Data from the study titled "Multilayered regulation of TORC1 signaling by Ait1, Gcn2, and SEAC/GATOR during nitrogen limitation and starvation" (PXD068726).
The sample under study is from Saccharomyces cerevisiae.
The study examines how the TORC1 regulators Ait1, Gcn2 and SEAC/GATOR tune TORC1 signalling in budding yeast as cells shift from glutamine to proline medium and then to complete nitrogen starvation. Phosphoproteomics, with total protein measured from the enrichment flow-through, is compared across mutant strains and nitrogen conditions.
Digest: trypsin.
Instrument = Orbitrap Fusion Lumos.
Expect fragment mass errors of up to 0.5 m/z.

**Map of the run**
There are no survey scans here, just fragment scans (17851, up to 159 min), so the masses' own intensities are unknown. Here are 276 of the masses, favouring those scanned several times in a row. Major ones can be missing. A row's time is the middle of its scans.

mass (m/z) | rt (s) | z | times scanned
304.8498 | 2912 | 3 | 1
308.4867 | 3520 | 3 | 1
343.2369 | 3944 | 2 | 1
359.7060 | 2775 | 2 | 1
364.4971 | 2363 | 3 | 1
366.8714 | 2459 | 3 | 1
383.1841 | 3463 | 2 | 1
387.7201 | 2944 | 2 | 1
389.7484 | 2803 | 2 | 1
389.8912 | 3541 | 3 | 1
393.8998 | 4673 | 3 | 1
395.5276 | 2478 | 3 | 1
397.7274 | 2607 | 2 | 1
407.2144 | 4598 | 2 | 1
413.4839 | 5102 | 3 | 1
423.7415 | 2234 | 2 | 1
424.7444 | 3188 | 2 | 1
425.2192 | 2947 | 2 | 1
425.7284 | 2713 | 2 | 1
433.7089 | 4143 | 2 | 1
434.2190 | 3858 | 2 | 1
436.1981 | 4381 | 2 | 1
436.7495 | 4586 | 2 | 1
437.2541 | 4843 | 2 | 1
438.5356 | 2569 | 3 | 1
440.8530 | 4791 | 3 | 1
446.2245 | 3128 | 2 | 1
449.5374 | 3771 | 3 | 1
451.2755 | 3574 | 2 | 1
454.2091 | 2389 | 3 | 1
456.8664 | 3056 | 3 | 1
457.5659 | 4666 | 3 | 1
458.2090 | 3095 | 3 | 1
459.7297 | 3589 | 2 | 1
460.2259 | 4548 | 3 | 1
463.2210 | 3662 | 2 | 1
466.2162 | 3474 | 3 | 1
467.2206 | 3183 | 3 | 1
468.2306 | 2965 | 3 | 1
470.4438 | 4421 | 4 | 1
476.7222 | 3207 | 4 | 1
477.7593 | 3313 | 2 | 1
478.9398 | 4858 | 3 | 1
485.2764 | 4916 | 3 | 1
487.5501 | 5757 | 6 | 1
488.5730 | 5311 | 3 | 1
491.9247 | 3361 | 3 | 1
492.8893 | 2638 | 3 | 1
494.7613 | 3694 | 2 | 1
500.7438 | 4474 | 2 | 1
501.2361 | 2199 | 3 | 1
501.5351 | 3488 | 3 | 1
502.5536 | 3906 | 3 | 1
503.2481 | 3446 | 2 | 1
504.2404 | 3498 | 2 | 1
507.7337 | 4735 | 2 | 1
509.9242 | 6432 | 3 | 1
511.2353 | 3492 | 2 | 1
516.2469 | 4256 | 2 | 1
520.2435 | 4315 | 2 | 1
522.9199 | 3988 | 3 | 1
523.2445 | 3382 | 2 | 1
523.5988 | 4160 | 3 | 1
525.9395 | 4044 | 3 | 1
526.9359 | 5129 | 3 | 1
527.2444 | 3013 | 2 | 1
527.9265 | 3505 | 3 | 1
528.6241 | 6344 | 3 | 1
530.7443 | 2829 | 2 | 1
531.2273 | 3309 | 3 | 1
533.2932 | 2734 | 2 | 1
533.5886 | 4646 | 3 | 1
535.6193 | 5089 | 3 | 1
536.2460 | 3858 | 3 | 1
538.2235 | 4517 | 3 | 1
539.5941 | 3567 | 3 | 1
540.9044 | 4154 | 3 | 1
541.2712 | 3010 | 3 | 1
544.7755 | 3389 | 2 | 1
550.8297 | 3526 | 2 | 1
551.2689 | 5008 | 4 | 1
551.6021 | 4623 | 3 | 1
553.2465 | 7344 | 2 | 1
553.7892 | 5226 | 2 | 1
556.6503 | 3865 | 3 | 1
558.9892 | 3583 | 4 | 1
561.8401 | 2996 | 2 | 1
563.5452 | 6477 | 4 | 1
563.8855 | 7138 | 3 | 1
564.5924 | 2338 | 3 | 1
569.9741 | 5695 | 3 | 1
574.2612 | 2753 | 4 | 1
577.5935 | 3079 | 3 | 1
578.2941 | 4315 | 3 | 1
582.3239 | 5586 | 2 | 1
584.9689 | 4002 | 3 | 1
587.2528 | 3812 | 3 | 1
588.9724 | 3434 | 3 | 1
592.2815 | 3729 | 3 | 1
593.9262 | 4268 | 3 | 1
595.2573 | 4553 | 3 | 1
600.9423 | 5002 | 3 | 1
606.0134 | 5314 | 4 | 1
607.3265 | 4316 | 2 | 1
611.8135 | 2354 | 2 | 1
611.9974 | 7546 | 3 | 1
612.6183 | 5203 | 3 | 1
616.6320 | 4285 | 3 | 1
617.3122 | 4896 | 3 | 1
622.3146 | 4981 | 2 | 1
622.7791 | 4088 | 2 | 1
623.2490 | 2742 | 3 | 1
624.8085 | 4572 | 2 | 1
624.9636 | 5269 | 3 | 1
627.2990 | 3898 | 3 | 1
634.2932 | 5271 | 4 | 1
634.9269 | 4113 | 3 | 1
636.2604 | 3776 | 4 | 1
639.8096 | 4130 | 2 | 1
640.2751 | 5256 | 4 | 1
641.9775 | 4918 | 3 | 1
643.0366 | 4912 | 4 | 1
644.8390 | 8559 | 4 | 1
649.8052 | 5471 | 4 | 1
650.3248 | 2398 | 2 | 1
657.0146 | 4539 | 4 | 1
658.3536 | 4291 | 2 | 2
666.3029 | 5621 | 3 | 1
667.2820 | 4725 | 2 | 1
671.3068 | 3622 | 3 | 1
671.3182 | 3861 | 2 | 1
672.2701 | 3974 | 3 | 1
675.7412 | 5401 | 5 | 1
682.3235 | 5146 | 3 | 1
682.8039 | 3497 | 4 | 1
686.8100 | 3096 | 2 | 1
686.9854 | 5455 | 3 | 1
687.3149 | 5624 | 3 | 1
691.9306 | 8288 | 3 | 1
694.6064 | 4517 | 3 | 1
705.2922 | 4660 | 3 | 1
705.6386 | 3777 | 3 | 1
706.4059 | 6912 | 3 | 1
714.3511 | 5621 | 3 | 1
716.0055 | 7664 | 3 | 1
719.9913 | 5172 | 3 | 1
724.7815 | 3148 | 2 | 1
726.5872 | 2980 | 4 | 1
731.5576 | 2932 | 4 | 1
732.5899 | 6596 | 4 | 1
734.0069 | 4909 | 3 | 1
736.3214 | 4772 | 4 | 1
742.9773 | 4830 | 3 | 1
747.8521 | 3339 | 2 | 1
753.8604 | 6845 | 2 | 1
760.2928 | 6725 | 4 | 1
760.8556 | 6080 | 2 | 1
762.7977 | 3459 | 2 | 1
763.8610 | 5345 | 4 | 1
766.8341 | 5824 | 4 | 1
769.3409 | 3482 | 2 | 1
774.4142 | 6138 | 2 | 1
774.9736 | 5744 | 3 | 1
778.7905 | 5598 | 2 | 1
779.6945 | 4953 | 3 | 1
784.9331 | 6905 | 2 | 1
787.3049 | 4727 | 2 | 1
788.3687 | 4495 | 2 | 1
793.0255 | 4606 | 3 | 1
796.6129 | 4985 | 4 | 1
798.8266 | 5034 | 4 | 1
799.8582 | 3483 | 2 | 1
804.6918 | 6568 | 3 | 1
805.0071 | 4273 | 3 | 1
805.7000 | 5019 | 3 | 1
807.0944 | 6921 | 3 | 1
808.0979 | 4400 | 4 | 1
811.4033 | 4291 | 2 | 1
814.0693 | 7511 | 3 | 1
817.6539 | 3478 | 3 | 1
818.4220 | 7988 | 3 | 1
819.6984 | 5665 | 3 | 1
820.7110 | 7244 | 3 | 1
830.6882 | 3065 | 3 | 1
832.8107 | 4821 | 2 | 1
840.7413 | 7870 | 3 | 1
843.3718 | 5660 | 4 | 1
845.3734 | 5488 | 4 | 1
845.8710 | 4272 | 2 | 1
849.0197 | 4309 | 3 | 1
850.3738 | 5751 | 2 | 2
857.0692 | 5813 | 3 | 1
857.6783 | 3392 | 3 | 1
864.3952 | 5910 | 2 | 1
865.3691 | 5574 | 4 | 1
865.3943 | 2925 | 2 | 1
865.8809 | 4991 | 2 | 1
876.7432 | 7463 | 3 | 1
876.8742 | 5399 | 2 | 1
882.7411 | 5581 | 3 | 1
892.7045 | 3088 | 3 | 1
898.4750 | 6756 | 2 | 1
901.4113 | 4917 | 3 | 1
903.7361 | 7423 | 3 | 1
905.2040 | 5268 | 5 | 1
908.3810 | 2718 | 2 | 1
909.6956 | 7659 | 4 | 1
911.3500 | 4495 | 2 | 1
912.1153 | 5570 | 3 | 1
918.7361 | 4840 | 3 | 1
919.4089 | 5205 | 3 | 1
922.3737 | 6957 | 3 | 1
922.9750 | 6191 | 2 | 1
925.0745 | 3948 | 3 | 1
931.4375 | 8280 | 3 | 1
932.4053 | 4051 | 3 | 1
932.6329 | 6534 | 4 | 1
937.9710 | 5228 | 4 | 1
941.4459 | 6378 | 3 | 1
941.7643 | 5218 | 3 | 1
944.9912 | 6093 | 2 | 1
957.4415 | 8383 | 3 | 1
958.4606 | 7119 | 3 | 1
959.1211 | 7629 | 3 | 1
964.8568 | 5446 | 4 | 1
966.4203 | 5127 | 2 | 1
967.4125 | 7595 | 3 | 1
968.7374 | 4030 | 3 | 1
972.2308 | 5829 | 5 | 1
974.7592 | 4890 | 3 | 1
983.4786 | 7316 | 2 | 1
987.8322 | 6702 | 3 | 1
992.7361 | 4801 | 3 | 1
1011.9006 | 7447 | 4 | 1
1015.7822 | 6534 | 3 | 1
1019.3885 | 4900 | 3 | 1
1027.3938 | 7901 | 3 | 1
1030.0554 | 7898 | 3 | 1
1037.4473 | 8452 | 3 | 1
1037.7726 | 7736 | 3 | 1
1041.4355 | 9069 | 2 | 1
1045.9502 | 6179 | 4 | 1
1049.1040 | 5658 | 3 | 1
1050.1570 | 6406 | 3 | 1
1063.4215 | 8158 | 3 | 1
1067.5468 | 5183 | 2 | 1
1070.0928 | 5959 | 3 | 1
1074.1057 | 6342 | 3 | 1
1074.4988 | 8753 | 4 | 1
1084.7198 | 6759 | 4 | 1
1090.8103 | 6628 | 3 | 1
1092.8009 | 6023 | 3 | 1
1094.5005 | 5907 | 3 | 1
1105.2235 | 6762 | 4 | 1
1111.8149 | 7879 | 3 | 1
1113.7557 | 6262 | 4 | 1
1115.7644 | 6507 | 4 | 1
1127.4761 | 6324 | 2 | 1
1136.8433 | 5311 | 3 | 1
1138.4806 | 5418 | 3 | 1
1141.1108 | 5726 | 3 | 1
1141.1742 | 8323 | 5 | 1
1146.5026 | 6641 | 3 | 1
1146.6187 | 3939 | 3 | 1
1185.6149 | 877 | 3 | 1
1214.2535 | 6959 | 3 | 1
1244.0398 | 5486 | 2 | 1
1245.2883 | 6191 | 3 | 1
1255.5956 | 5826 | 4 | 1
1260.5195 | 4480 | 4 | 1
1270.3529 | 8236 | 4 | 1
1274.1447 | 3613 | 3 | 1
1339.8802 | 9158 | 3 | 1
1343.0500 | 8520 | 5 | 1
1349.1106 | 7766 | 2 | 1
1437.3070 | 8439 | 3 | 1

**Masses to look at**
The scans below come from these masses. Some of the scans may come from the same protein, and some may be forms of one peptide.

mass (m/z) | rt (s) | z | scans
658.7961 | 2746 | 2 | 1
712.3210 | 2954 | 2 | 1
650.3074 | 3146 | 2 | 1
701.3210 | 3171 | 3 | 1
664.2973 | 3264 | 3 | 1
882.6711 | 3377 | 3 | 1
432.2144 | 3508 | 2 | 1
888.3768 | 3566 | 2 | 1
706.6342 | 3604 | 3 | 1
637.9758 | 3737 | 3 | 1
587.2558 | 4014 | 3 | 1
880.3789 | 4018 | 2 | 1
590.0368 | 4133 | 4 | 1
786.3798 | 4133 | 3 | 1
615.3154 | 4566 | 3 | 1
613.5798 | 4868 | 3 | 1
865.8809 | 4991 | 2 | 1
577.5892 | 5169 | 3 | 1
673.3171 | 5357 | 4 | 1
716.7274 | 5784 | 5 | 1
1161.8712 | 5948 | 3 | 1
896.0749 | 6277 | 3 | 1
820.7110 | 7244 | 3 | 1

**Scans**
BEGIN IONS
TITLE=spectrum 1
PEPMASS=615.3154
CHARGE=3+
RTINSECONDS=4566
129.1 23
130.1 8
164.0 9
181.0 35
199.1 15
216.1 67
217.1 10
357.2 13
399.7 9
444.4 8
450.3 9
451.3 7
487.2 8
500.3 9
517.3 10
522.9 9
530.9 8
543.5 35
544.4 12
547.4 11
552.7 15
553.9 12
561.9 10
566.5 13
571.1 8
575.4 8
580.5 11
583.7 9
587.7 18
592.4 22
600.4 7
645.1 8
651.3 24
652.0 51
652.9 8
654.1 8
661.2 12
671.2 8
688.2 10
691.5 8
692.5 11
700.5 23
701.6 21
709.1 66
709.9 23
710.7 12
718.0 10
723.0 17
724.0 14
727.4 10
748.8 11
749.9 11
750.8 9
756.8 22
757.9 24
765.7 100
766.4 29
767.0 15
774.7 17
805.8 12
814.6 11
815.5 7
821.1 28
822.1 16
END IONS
Best candidate: SQIDTDYALRRS(+79.97)PIK isolated at M+1
Reliability: 90%
Identified fragments: 765.7 = y13-H3PO4++, 216.1 = b2, 709.1 = y12-H3PO4++, 543.5 = y13+++ or y9-H3PO4++, 757.9 = y12++, 129.1 = y1-H2O, 700.5 = y11++, 592.4 = y9++, 357.2 = y3, 814.6 = y13++, 444.4 = b4

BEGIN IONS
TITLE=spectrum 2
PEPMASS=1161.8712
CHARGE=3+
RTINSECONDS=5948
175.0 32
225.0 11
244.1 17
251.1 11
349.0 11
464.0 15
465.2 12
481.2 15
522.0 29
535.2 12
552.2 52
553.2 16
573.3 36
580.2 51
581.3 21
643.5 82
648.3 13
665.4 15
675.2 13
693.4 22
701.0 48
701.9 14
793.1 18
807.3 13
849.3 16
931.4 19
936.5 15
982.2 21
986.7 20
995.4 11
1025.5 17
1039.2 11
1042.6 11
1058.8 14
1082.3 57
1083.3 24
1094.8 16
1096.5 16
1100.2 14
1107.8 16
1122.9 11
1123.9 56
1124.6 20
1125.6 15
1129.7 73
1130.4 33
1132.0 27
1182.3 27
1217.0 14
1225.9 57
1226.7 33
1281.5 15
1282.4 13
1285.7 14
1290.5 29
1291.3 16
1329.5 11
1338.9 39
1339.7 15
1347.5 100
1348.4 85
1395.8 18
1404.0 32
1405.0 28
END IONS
Best candidate: VNNDHINESTVSSQYLS(+79.97)DDNELSLRPATER
Reliability: 80%
Close rivals: VNNDHINESTVS(+79.97)SQYLSDDNELSLRPATER (10%); VNNDHINESTVSS(+79.97)QYLSDDNELSLRPATER (10%)
Identified fragments, taking the likeliest candidate: 1347.5 = y24-H3PO4++, 643.5 = y11++, 1129.7 = parent-H3PO4+++, 1225.9 = y22-H3PO4++, 1082.3 = y19-H3PO4++, 580.2 = b5, 701.0 = y12++, 1338.9 = y23++, 573.3 = y5, 175.0 = y1, 522.0 = y9++, 1182.3 = y21-H3PO4++, 693.4 = b6, 581.3 = b5 isotope, 1124.6 = b10, 931.4 = y24+++ or y16-H3PO4++, 793.1 = y14-H3PO4++, 1025.5 = y9-NH3, 1096.5 = a10 or y29-H3PO4+++, 1125.6 = b10 isotope, 936.5 = b8, 1285.7 = y11, 1100.2 = b19++, 807.3 = b7, 1042.6 = y9 or b18++, 995.4 = a9 or y17-H3PO4++

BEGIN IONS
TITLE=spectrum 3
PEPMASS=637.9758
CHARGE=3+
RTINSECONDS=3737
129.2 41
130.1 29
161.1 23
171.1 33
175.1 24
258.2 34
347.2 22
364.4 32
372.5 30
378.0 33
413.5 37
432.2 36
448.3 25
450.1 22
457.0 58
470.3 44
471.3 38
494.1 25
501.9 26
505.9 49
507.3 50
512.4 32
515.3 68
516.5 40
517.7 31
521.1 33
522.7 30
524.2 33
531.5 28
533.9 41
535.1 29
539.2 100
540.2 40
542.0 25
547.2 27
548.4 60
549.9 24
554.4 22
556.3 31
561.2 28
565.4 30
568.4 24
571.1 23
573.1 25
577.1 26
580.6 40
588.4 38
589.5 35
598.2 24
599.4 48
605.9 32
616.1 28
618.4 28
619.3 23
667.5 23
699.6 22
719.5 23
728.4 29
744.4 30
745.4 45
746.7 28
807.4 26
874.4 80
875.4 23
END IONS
Best candidate: RQKFDS(+79.97)PVEETPATAR
Reliability: 99%
Identified fragments: 874.4 = y8, 515.3 = y5, 745.4 = y7, 470.3 = b7++, 129.2 = a1, 744.4 = b6-H3PO4, 522.7 = b13+++, 728.4 = y7-NH3, 175.1 = y1, 875.4 = y8 isotope, 699.6 = b11++, 347.2 = y3

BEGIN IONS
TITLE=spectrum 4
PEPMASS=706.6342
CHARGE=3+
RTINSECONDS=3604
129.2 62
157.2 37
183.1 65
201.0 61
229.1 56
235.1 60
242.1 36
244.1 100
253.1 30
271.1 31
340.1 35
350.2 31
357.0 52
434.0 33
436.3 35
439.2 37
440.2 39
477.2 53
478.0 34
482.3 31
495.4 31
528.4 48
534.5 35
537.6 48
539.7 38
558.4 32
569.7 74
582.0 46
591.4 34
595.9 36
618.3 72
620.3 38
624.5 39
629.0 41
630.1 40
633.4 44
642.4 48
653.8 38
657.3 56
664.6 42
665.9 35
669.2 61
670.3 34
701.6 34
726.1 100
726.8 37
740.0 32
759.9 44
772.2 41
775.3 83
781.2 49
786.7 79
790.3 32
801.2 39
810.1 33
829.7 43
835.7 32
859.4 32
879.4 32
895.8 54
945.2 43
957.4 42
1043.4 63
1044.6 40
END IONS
Best candidate: LDSSS(+79.97)PNSHPHPSGLNS(+79.97)PK
Reliability: 40%
Close rivals: LDSSSPNS(+79.97)HPHPSGLNS(+79.97)PK (25%); LDSS(+79.97)SPNSHPHPSGLNS(+79.97)PK (10%); LDS(+79.97)SSPNSHPHPSGLNS(+79.97)PK (5%); other (20%)
Identified fragments, taking the likeliest candidate: 244.1 = y2, 775.3 = y14++, 201.0 = a2, 229.1 = b2, 781.2 = b7, 945.2 = y17++, 726.8 = y13++, 879.4 = y8

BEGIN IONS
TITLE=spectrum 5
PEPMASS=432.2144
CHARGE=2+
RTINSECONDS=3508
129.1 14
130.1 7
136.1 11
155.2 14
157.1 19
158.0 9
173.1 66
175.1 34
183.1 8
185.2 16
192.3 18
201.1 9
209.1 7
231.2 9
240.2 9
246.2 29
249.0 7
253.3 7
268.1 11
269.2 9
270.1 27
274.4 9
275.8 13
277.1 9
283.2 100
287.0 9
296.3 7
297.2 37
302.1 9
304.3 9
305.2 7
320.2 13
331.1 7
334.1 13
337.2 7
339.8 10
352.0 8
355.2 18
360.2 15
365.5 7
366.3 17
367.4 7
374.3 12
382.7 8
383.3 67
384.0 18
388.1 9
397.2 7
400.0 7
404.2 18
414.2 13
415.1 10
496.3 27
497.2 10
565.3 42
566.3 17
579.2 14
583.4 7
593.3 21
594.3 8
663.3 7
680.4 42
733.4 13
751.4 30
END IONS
Best candidate: SLS(+79.97)LHAR
Reliability: 98%
Identified fragments: 283.2 = y5-H3PO4++, 173.1 = a2, 565.3 = y5-H3PO4, 175.1 = y1, 246.2 = y2, 270.1 = b3-H3PO4, 496.3 = y4, 157.1 = y1-H2O, 566.3 = y5-H3PO4 isotope, 366.3 = y3-NH3, 497.2 = y4 isotope, 201.1 = b2, 183.1 = b2-H2O, 296.3 = b6-H3PO4++, 663.3 = y5

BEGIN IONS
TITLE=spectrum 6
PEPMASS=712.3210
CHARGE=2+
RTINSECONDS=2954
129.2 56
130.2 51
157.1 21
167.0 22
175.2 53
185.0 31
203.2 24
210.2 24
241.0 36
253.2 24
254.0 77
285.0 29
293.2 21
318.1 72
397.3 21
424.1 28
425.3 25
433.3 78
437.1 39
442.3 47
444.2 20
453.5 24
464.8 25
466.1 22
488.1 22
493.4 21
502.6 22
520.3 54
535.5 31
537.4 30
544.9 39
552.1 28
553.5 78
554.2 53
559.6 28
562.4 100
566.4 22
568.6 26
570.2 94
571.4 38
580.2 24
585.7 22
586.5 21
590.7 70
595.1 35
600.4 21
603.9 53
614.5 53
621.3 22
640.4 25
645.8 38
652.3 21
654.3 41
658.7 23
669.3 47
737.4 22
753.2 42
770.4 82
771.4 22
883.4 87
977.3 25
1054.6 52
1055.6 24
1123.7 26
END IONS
Best candidate: TTS(+79.97)GNLTVHDGNK
Reliability: 75%
Close rivals: T(+79.97)TSGNLTVHDGNK (10%); TT(+79.97)SGNLTVHDGNK (10%)
Identified fragments, taking the likeliest candidate: 562.4 = y11-H3PO4++, 570.2 = y5, 883.4 = y8, 770.4 = y7, 433.3 = y4, 318.1 = y3, 175.2 = a2, 1054.6 = y10, 442.3 = y8++, 669.3 = y6, 654.3 = b6, 1123.7 = y11-H3PO4, 203.2 = b2, 1055.6 = y10 isotope, 771.4 = y7 isotope, 737.4 = b7-H2O, 652.3 = y6-NH3

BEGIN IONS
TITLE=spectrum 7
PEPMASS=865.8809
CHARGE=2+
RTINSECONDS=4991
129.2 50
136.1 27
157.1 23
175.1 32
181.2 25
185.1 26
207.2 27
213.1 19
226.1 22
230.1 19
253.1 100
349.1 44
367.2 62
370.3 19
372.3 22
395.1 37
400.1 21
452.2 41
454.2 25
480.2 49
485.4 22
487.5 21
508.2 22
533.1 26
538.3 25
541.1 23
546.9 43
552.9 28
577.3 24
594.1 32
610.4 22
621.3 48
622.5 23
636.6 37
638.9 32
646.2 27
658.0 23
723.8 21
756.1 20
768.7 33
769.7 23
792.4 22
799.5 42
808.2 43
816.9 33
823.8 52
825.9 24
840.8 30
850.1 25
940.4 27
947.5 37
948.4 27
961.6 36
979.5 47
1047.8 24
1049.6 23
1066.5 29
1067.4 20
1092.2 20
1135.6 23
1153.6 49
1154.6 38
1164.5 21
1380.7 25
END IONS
Best candidate: HDNLSSSS(+79.97)SDIIYGR
Reliability: 55%
Close rivals: HDNLSSSSS(+79.97)DIIYGR (20%); HDNLSSS(+79.97)SSDIIYGR (15%); HDNLSS(+79.97)SSSDIIYGR (5%)
Identified fragments, taking the likeliest candidate: 253.1 = b2, 367.2 = b3, 1153.6 = y11-H3PO4, 480.2 = b4, 621.3 = y5, 979.5 = y9-H3PO4, 349.1 = b3-H2O, 452.2 = a4, 1154.6 = y11-H3PO4 isotope, 395.1 = y3, 816.9 = parent-H3PO4++, 175.1 = y1, 1066.5 = y10-H3PO4, 136.1 = imm(Y), 1380.7 = y13-H3PO4, 577.3 = y11-H3PO4++, 157.1 = y1-H2O, 508.2 = y4, 1164.5 = y10, 1067.4 = y10-H3PO4 isotope

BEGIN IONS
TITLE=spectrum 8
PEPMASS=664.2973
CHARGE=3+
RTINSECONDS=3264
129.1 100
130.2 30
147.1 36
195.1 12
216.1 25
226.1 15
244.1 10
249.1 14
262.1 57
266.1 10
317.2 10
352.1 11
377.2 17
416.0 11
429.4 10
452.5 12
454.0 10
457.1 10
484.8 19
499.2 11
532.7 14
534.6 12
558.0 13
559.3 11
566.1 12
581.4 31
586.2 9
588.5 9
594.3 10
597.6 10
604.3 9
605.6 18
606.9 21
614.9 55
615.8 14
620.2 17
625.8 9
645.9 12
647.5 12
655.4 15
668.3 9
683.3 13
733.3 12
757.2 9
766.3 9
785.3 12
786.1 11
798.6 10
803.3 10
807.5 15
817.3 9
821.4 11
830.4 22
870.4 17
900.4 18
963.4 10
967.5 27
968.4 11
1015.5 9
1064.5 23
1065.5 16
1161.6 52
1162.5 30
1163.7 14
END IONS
Best candidate: SKTS(+79.97)AQM(+15.99)PPPHENIDDK
Reliability: 85%
Close rivals: SKT(+79.97)SAQM(+15.99)PPPHENIDDK (10%)
Identified fragments, taking the likeliest candidate: 129.1 = y1-H2O, 262.1 = y2, 1161.6 = y10, 147.1 = y1, 581.4 = y10++, 1162.5 = y10 isotope, 967.5 = y8, 216.1 = b2, 1064.5 = y9, 830.4 = b7, 377.2 = y3, 870.4 = y7, 1065.5 = y9 isotope, 683.3 = b6, 733.3 = y6, 968.4 = y8 isotope, 317.2 = b3, 244.1 = y2-H2O, 604.3 = y5

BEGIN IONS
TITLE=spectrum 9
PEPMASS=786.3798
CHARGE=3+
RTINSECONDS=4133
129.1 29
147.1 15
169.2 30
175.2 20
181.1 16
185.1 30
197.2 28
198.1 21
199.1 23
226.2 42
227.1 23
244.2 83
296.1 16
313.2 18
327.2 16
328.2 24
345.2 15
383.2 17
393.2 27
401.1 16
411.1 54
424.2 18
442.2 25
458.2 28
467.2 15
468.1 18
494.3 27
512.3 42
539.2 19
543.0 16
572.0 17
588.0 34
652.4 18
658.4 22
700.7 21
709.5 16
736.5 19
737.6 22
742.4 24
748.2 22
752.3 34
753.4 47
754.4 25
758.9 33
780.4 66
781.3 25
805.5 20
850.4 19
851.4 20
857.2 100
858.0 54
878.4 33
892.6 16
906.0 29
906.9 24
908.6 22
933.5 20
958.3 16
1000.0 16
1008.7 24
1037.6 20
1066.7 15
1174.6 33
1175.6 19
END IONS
Best candidate: QDTTTPVVDKHEQPQIES(+79.97)PK
Reliability: 99%
Identified fragments: 857.2 = y15-H3PO4++ or y14++, 244.2 = y2, 411.1 = y3, 753.4 = parent-H3PO4+++, 226.2 = y2-H2O, 588.0 = y10-H3PO4++, 878.4 = y7, 1174.6 = y10-H3PO4, 129.1 = y1-H2O, 906.0 = y15++, 393.2 = y3-H2O, 781.3 = y6, 442.2 = y4-H3PO4, 1008.7 = b18-H3PO4++ or y18-H3PO4++, 908.6 = y8-H3PO4, 700.7 = y11++, 1037.6 = y9-H3PO4, 1175.6 = y10-H3PO4 isotope, 313.2 = y3-H3PO4, 709.5 = y12-H3PO4++, 327.2 = b3-H2O or y5++, 147.1 = y1, 345.2 = b3

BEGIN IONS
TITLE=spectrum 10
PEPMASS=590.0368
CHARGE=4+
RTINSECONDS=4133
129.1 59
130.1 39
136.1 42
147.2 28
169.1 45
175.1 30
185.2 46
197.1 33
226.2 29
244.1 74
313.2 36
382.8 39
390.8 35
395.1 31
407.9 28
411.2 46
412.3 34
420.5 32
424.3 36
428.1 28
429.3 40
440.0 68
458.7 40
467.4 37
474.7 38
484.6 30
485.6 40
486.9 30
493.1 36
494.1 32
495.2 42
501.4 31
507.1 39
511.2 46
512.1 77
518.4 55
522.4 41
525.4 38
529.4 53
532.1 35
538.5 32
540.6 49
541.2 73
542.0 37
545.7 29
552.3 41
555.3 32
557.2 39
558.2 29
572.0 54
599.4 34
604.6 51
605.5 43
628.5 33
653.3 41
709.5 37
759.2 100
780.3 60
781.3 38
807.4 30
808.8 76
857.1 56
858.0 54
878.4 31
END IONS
The same neutral mass as scan 9, at another charge and at about the same time. Shared peaks include that scan's y1, y3 and y7.
Best candidate: QDTTTPVVDKHEQPQIES(+79.97)PK
Reliability: 99%
Identified fragments: 244.1 = b2 or y2, 411.2 = y3, 653.3 = y5, 313.2 = y3-H3PO4, 555.3 = y5-H3PO4, 878.4 = y7, 226.2 = b2-H2O or y2-H2O, 428.1 = b4-H2O, 147.2 = y1

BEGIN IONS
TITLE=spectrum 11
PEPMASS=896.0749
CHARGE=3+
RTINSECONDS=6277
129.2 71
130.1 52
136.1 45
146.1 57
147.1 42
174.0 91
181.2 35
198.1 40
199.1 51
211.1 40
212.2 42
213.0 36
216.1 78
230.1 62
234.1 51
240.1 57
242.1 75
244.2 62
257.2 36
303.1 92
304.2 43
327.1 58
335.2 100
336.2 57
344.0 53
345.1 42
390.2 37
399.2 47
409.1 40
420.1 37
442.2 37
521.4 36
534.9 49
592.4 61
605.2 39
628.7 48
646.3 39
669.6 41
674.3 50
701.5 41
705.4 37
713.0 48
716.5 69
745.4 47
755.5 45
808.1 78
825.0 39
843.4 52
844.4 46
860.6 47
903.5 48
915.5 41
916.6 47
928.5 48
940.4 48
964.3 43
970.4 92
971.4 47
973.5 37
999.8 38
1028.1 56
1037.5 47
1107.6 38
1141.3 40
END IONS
Best candidate: (+42.01)-MESQQLSQNS(+79.97)PNLHGSAYASVTSK
Reliability: 85%
Close rivals: (+42.01)-MESQQLS(+79.97)QNSPNLHGSAYASVTSK (10%)
Identified fragments, taking the likeliest candidate: 335.2 = y3, 970.4 = y10, 303.1 = b2, 174.0 = b1, 716.5 = y14++, 592.4 = y6, 146.1 = a1, 234.1 = y2, 971.4 = y10 isotope, 136.1 = imm(Y), 755.5 = y7, 147.1 = y1, 646.3 = b5, 1107.6 = y11, 521.4 = y5

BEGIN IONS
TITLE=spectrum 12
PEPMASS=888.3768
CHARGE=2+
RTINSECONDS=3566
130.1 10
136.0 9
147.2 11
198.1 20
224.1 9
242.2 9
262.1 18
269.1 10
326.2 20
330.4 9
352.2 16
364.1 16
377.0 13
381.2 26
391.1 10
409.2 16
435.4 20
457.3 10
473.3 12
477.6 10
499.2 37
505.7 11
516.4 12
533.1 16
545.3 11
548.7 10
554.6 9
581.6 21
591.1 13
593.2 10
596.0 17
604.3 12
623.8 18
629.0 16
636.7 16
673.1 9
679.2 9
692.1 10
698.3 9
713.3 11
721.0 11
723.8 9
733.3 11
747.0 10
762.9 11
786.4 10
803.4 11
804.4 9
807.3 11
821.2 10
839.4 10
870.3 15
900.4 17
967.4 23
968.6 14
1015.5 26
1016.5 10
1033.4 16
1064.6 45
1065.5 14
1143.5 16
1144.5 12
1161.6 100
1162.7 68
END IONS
Against scan 8, the neutral mass is about 215.13 Da lighter. Recurring here: scan 8's y2, y3, y5, y6, y7, y8, y9 and y10.
Best candidate: TS(+79.97)AQM(+15.99)PPPHENIDDK
Reliability: 55%
Close rivals: T(+79.97)SAQM(+15.99)PPPHENIDDK (45%)
Identified fragments, taking the likeliest candidate: 1161.6 = y10, 1162.7 = y10 isotope, 1064.6 = y9, 967.4 = y8, 262.1 = y2, 1143.5 = y10-H2O, 870.3 = y7, 968.6 = y8 isotope, 1065.5 = y9 isotope, 377.0 = y3, 604.3 = y5, 473.3 = b9-H3PO4++, 147.2 = y1, 733.3 = y6, 839.4 = parent-H3PO4++, 269.1 = b2

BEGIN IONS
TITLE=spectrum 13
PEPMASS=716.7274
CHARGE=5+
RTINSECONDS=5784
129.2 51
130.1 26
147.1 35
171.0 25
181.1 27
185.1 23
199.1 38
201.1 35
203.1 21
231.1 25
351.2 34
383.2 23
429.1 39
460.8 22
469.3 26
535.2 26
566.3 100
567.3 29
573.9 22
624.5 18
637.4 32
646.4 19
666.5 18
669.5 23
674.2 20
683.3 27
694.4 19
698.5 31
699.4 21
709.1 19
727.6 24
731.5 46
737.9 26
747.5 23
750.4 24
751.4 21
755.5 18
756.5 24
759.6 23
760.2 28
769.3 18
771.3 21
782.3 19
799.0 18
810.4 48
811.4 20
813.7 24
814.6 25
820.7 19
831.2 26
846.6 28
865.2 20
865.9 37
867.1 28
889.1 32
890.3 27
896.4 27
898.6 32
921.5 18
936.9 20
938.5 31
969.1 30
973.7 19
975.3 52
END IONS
Best candidate: ES(+79.97)DDLDDVSLNHDERRPSSGEAHQFQALGFK
Reliability: 50%
Close rivals: ESDDLDDVS(+79.97)LNHDERRPSSGEAHQFQALGFK (20%); ESDDLDDVSLNHDERRPSS(+79.97)GEAHQFQALGFK (10%); ESDDLDDVSLNHDERRPS(+79.97)SGEAHQFQALGFK (5%)
Identified fragments, taking the likeliest candidate: 129.2 = y1-H2O, 810.4 = y7, 429.1 = b4-H3PO4, 199.1 = b2-H3PO4, 147.1 = y1, 351.2 = y3, 938.5 = y8, 535.2 = y5, 573.9 = y10++, 811.4 = y7 isotope, 921.5 = y8-NH3

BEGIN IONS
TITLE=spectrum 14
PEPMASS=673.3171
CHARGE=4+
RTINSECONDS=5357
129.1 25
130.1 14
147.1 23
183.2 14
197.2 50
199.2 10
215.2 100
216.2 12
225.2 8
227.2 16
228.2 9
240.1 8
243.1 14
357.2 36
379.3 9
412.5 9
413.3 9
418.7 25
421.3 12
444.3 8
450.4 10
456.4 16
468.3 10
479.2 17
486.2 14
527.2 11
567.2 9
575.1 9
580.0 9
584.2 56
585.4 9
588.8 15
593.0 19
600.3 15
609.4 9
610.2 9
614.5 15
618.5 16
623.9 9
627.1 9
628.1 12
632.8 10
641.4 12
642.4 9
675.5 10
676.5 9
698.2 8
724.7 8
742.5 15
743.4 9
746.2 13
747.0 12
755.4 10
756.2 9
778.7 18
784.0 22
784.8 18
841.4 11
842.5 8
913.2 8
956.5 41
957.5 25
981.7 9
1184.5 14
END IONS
Best candidate: ELPEYHTEENDS(+79.97)PIDVQKEPIK
Reliability: 90%
Identified fragments: 215.2 = a2, 584.2 = y10++, 956.5 = y8, 357.2 = y3, 129.1 = y1-H2O, 957.5 = y8 isotope, 147.1 = y1, 618.5 = y11-H3PO4++, 614.5 = y5, 742.5 = y6, 486.2 = y4, 243.1 = b2, 421.3 = y7++, 841.4 = y7, 468.3 = y4-H2O, 743.4 = y6 isotope

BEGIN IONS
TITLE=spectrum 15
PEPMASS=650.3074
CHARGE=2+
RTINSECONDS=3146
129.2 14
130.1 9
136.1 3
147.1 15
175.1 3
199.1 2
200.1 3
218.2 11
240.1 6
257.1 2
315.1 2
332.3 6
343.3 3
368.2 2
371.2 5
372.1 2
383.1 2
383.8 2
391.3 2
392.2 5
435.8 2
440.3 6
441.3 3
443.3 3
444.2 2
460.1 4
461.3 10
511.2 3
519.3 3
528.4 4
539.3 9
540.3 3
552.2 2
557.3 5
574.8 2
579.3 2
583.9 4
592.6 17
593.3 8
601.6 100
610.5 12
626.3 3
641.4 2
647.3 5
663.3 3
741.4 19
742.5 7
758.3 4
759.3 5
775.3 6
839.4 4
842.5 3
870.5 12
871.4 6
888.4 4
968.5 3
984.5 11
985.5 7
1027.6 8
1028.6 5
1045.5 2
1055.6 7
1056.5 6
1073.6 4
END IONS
Best candidate: RTISVS(+79.97)DENAK
Reliability: 60%
Close rivals: RT(+79.97)ISVSDENAK (30%); RTIS(+79.97)VSDENAK (5%)
Identified fragments, taking the likeliest candidate: 601.6 = parent-H3PO4++, 741.4 = b7-H3PO4, 147.1 = y1, 129.2 = a1 or y1-H2O, 870.5 = b8-H3PO4, 218.2 = y2, 984.5 = b9-H3PO4, 461.3 = y4, 539.3 = b5-H2O, 985.5 = b9-H3PO4 isotope, 1055.6 = b10-H3PO4, 742.5 = b7-H3PO4 isotope, 871.4 = b8-H3PO4 isotope, 440.3 = b4-H2O, 1056.5 = b10-H3PO4 isotope, 332.3 = y3, 240.1 = b2-H2O, 557.3 = b5, 839.4 = b7, 443.3 = y4-H2O, 200.1 = y2-H2O, 626.3 = b6-H3PO4, 842.5 = y7, 343.3 = a3, 968.5 = b8, 1045.5 = y10-H3PO4, 315.1 = y3-NH3

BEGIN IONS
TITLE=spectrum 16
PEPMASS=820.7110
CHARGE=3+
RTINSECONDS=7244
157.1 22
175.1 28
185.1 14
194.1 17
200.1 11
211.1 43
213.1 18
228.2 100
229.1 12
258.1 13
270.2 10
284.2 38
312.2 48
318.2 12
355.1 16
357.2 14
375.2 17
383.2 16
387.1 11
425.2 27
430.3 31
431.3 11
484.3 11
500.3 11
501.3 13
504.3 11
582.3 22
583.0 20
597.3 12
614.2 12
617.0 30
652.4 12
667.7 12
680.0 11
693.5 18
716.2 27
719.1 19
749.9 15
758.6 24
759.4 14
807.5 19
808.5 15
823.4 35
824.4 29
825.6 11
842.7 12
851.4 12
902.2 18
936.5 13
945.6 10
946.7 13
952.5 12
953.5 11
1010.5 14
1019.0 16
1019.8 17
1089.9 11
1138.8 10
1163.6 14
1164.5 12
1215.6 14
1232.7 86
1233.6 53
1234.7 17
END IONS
Best candidate: VQFSTSVLS(+79.97)TPS(+79.97)NEGNNLIHR
Reliability: 30%
Close rivals: VQFSTSVLS(+79.97)T(+79.97)PSNEGNNLIHR (20%); VQFSTSVLST(+79.97)PS(+79.97)NEGNNLIHR (10%); VQFSTS(+79.97)VLSTPS(+79.97)NEGNNLIHR (10%); other (30%)
Identified fragments, taking the likeliest candidate: 228.2 = b2, 1232.7 = y11-H3PO4, 1233.6 = y11-H3PO4 isotope, 312.2 = y2, 211.1 = b2-NH3, 823.4 = y7, 617.0 = y11-H3PO4++ or y10++, 175.1 = y1, 425.2 = y3, 716.2 = y12++, 807.5 = y14-H3PO4++, 213.1 = y3++, 375.2 = b3, 357.2 = b3-H2O, 614.2 = b11++, 652.4 = y5, 952.5 = y8, 200.1 = a2

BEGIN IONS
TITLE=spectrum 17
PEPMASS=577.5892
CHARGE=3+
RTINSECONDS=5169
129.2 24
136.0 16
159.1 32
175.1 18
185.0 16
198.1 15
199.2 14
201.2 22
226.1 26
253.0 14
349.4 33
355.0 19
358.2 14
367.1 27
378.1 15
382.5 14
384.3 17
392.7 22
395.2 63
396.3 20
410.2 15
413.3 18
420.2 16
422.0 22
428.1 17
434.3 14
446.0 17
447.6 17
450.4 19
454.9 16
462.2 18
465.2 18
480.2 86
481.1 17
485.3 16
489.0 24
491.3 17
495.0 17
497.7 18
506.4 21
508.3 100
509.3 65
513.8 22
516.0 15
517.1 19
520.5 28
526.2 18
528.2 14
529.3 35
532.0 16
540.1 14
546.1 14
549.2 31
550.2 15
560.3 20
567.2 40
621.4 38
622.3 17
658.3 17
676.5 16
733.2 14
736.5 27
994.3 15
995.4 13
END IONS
Best candidate: HDNLSSS(+79.97)SSDIIYGR
Reliability: 30%
Close rivals: HDNLSSSS(+79.97)SDIIYGR (25%); HDNLSS(+79.97)SSSDIIYGR (20%); HDNLSSSSS(+79.97)DIIYGR (15%)
Identified fragments, taking the likeliest candidate: 508.3 = y4, 480.2 = b4, 395.2 = y3, 567.2 = b5, 621.4 = y5, 549.2 = b5-H2O, 736.5 = y6, 367.1 = b3, 396.3 = y3 isotope, 175.1 = y1, 491.3 = y4-NH3, 481.1 = b4 isotope, 622.3 = y5 isotope, 454.9 = b8++, 136.0 = imm(Y), 550.2 = b5-H2O isotope, 378.1 = y3-NH3, 198.1 = y3++

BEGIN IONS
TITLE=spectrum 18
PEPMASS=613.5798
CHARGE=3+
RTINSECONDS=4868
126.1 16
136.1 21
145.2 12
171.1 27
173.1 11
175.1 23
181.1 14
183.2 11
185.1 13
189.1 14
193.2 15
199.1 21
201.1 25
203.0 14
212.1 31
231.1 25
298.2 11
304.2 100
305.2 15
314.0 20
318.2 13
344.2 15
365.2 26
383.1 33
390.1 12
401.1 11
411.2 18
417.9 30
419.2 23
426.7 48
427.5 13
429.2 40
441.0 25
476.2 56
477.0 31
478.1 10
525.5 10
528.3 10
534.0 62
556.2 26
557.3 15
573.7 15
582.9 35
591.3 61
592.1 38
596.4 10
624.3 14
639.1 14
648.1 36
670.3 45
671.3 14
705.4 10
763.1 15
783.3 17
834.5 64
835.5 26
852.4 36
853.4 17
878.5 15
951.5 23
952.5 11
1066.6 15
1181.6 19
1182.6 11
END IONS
Best candidate: ESDDLDDVS(+79.97)LNHDER
Reliability: 99%
Identified fragments: 304.2 = y2, 534.0 = y9-H3PO4++, 591.3 = y10-H3PO4++, 426.7 = y7-H3PO4++, 670.3 = y5, 429.2 = b4-H2O, 852.4 = y7-H3PO4, 582.9 = y9++, 556.2 = y4, 175.1 = y1, 419.2 = y3, 951.5 = y8-H3PO4, 199.1 = b2-H2O, 314.0 = b3-H2O, 853.4 = y7-H3PO4 isotope, 783.3 = y6, 189.1 = a2, 671.3 = y5 isotope, 952.5 = y8-H3PO4 isotope, 525.5 = y8++, 705.4 = y12-H3PO4++

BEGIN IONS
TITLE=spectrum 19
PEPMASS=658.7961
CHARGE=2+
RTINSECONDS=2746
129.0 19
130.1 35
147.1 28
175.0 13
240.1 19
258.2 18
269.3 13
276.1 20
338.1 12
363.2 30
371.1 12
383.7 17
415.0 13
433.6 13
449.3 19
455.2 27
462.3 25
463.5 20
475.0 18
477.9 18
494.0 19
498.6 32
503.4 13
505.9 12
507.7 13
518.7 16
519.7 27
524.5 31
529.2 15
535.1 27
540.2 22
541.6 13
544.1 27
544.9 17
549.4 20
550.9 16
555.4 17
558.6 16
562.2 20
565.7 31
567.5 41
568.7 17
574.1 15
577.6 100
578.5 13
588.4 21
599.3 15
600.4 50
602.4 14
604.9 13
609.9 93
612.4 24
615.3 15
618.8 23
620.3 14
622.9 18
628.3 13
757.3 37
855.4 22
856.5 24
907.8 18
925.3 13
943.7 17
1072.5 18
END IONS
Best candidate: IS(+79.97)RSTDDVSEK
Reliability: 55%
Close rivals: ISRS(+79.97)TDDVSEK (30%); ISRST(+79.97)DDVSEK (15%)
Identified fragments, taking the likeliest candidate: 609.9 = parent-H3PO4++, 757.3 = b7-H3PO4, 130.1 = y1-NH3, 363.2 = y3, 147.1 = y1, 462.3 = y4, 856.5 = b8-H3PO4, 855.4 = b7, 276.1 = y2, 258.2 = y2-H2O, 1072.5 = b10-H3PO4, 602.4 = y10++

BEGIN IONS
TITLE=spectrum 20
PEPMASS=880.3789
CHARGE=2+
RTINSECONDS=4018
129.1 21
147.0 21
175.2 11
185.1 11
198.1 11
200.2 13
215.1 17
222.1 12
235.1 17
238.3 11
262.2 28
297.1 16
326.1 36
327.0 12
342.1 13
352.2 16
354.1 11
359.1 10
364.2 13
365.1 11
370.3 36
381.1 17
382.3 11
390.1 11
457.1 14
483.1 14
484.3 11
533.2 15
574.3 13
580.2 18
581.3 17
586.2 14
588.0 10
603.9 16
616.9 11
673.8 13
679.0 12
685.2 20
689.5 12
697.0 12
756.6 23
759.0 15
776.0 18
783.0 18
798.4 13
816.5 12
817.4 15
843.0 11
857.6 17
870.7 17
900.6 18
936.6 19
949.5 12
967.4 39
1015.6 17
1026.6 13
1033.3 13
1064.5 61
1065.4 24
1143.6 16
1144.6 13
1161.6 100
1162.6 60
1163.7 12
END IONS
Compared with scan 8, the neutral mass is about 231.13 Da lighter. The peaks in common include that scan's y1, y2, y8, y9 and y10.
Best candidate: T(+79.97)SAQMPPPHENIDDK
Reliability: 80%
Close rivals: TS(+79.97)AQMPPPHENIDDK (20%)
Identified fragments, taking the likeliest candidate: 1161.6 = y10, 1064.5 = y9, 1162.6 = y10 isotope, 967.4 = y8, 370.3 = b4-H3PO4, 262.2 = y2, 1065.4 = y9 isotope, 147.0 = y1, 129.1 = y1-H2O, 949.5 = y8-H2O, 359.1 = y3-H2O

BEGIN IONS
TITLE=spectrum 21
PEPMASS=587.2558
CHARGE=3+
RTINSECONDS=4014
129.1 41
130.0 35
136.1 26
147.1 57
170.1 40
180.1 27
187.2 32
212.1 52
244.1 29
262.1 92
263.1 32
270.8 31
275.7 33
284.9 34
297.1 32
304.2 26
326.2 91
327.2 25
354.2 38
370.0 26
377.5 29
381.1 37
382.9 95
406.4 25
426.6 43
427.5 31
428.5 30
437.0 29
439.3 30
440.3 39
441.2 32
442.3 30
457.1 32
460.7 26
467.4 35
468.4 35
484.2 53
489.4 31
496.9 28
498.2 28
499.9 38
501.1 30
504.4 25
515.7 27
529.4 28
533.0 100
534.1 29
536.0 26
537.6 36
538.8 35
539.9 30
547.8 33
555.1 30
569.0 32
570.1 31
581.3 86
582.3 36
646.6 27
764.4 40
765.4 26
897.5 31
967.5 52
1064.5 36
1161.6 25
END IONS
Against scan 8, this peptide measures about 231.12 Da lighter. Recurring here: scan 8's y1, y2, y8, y9 and y10.
Best candidate: TS(+79.97)AQMPPPHENIDDK
Reliability: 55%
Close rivals: T(+79.97)SAQMPPPHENIDDK (45%)
Identified fragments, taking the likeliest candidate: 533.0 = y9++, 262.1 = y2, 147.1 = y1, 484.2 = y8++, 967.5 = y8, 129.1 = y1-H2O, 1064.5 = y9, 555.1 = parent-H3PO4+++, 244.1 = y2-H2O, 498.2 = y13+++, 646.6 = y11++, 1161.6 = y10

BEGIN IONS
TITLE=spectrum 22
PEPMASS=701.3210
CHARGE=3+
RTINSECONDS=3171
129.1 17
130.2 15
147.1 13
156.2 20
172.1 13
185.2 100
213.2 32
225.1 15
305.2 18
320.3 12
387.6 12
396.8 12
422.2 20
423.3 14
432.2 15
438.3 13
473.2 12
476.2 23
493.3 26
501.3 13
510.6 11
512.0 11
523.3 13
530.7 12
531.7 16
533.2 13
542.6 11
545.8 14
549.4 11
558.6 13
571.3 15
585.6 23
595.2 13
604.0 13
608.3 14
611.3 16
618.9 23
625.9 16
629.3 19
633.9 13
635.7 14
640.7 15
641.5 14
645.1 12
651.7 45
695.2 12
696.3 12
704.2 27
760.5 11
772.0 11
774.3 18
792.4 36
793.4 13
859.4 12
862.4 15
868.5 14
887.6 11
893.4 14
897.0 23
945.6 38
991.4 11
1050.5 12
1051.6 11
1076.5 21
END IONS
Best candidate: IVGNTDAEKNS(+79.97)TPSDASSTK
Reliability: 55%
Close rivals: IVGNTDAEKNST(+79.97)PSDASSTK (40%)
Identified fragments, taking the likeliest candidate: 185.2 = a2, 651.7 = y12++, 945.6 = y18++, 792.4 = y8, 213.2 = b2, 493.3 = y5, 422.2 = y4, 129.1 = y1-H2O, 608.3 = y6, 893.4 = y9, 793.4 = y8 isotope, 147.1 = y1, 530.7 = y10++

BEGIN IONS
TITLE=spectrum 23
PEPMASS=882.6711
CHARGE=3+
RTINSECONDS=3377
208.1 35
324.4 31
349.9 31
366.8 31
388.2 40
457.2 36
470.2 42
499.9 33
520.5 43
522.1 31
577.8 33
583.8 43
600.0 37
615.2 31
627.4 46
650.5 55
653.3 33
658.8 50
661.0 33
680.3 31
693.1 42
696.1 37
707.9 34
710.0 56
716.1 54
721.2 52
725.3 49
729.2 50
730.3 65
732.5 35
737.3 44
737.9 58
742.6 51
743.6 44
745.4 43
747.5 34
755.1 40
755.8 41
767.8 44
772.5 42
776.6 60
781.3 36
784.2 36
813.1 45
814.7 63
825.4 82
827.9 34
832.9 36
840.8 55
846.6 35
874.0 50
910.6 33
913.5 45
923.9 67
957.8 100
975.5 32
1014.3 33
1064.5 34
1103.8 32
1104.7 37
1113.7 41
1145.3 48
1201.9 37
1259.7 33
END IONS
Best candidate: S(+79.97)SS(+79.97)PTLSTSQNHNSEDNDDASHR
Reliability: 40%
Close rivals: SS(+79.97)S(+79.97)PTLSTSQNHNSEDNDDASHR (35%); S(+79.97)S(+79.97)SPTLSTSQNHNSEDNDDASHR (15%)
Identified fragments, taking the likeliest candidate: 957.8 = y17++, 1145.3 = y10, 470.2 = y4, 755.8 = y13++, 1064.5 = y19++, 1014.3 = y18++, 1259.7 = y11

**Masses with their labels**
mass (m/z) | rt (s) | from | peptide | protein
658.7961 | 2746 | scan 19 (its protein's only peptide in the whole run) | IS(+79.97)RSTDDVSEK (site uncertain) | ACM1 (rests on one peptide)
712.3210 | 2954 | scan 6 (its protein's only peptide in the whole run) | TTS(+79.97)GNLTVHDGNK (site uncertain) | DJP1 (rests on one peptide)
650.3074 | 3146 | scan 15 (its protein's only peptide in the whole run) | RTISVS(+79.97)DENAK (site uncertain) | PSD2 (rests on one peptide)
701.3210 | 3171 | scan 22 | IVGNTDAEKNS(+79.97)TPSDASSTK (site uncertain) | MEP2
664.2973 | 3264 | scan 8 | SKTS(+79.97)AQM(+15.99)PPPHENIDDK (site uncertain) | MEP2
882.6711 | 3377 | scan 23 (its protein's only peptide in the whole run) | S(+79.97)SS(+79.97)PTLSTSQNHNSEDNDDASHR (site uncertain) | REC107 (rests on one peptide)
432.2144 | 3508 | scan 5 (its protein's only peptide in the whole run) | SLS(+79.97)LHAR | BNR1 (rests on one peptide)
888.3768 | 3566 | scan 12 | TS(+79.97)AQM(+15.99)PPPHENIDDK (site uncertain) | MEP2
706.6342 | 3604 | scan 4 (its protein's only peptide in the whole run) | LDSSS(+79.97)PNSHPHPSGLNS(+79.97)PK (site uncertain) | INN1 (rests on one peptide)
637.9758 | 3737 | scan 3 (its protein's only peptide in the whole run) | RQKFDS(+79.97)PVEETPATAR | FIP1 (rests on one peptide)
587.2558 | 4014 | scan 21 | TS(+79.97)AQMPPPHENIDDK (site uncertain) | MEP2
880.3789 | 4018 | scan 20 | T(+79.97)SAQMPPPHENIDDK (site uncertain) | MEP2
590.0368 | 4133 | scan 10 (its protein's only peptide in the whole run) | QDTTTPVVDKHEQPQIES(+79.97)PK | CFD1 (rests on one peptide)
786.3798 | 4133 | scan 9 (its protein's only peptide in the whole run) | QDTTTPVVDKHEQPQIES(+79.97)PK | CFD1 (rests on one peptide)
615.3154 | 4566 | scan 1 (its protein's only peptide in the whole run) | SQIDTDYALRRS(+79.97)PIK isolated at M+1 | ACM1 (rests on one peptide)
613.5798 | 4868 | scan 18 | ESDDLDDVS(+79.97)LNHDER | GRH1
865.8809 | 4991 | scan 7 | HDNLSSSS(+79.97)SDIIYGR (site uncertain) | CCC1
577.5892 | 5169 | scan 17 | HDNLSSS(+79.97)SSDIIYGR (site uncertain) | CCC1
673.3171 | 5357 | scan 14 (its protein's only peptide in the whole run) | ELPEYHTEENDS(+79.97)PIDVQKEPIK | EAF7 (rests on one peptide)
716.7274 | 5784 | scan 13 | ES(+79.97)DDLDDVSLNHDERRPSSGEAHQFQALGFK (site uncertain) | GRH1
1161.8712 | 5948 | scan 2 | VNNDHINESTVSSQYLS(+79.97)DDNELSLRPATER (site uncertain) | TY2A-DR1 (or a close relative)
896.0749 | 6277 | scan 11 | (+42.01)-MESQQLSQNS(+79.97)PNLHGSAYASVTSK (site uncertain) | TY2A-DR1 (or a close relative)
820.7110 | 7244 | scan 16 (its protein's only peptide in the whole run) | VQFSTSVLS(+79.97)TPS(+79.97)NEGNNLIHR (only a guess) | MMP1, if the peptide is right (rests on one peptide)

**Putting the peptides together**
- Scans 1 and 19: 2 peptides of APC/C-CDH1 modulator 1 (ACM1, Q08981). These scans cover residues 37-51 and 185-195 of its 209 residues.
- Scans 2 and 11: 2 peptides of Transposon Ty2-DR1 Gag polyprotein (TY2A-DR1, Q12392). These scans cover residues 1-24 and 408-437 of its 438 residues. Each could also come from a close relative.
- Scans 8, 12, 20, 21 and 22: 3 peptides of Ammonium transporter MEP2 (MEP2, P41948). These scans cover residues 457-493 of its 499 residues.
- Scans 13 and 18: 2 peptides of GRASP65 homolog protein 1 (GRH1, Q04410). These scans cover residues 147-177 of its 372 residues.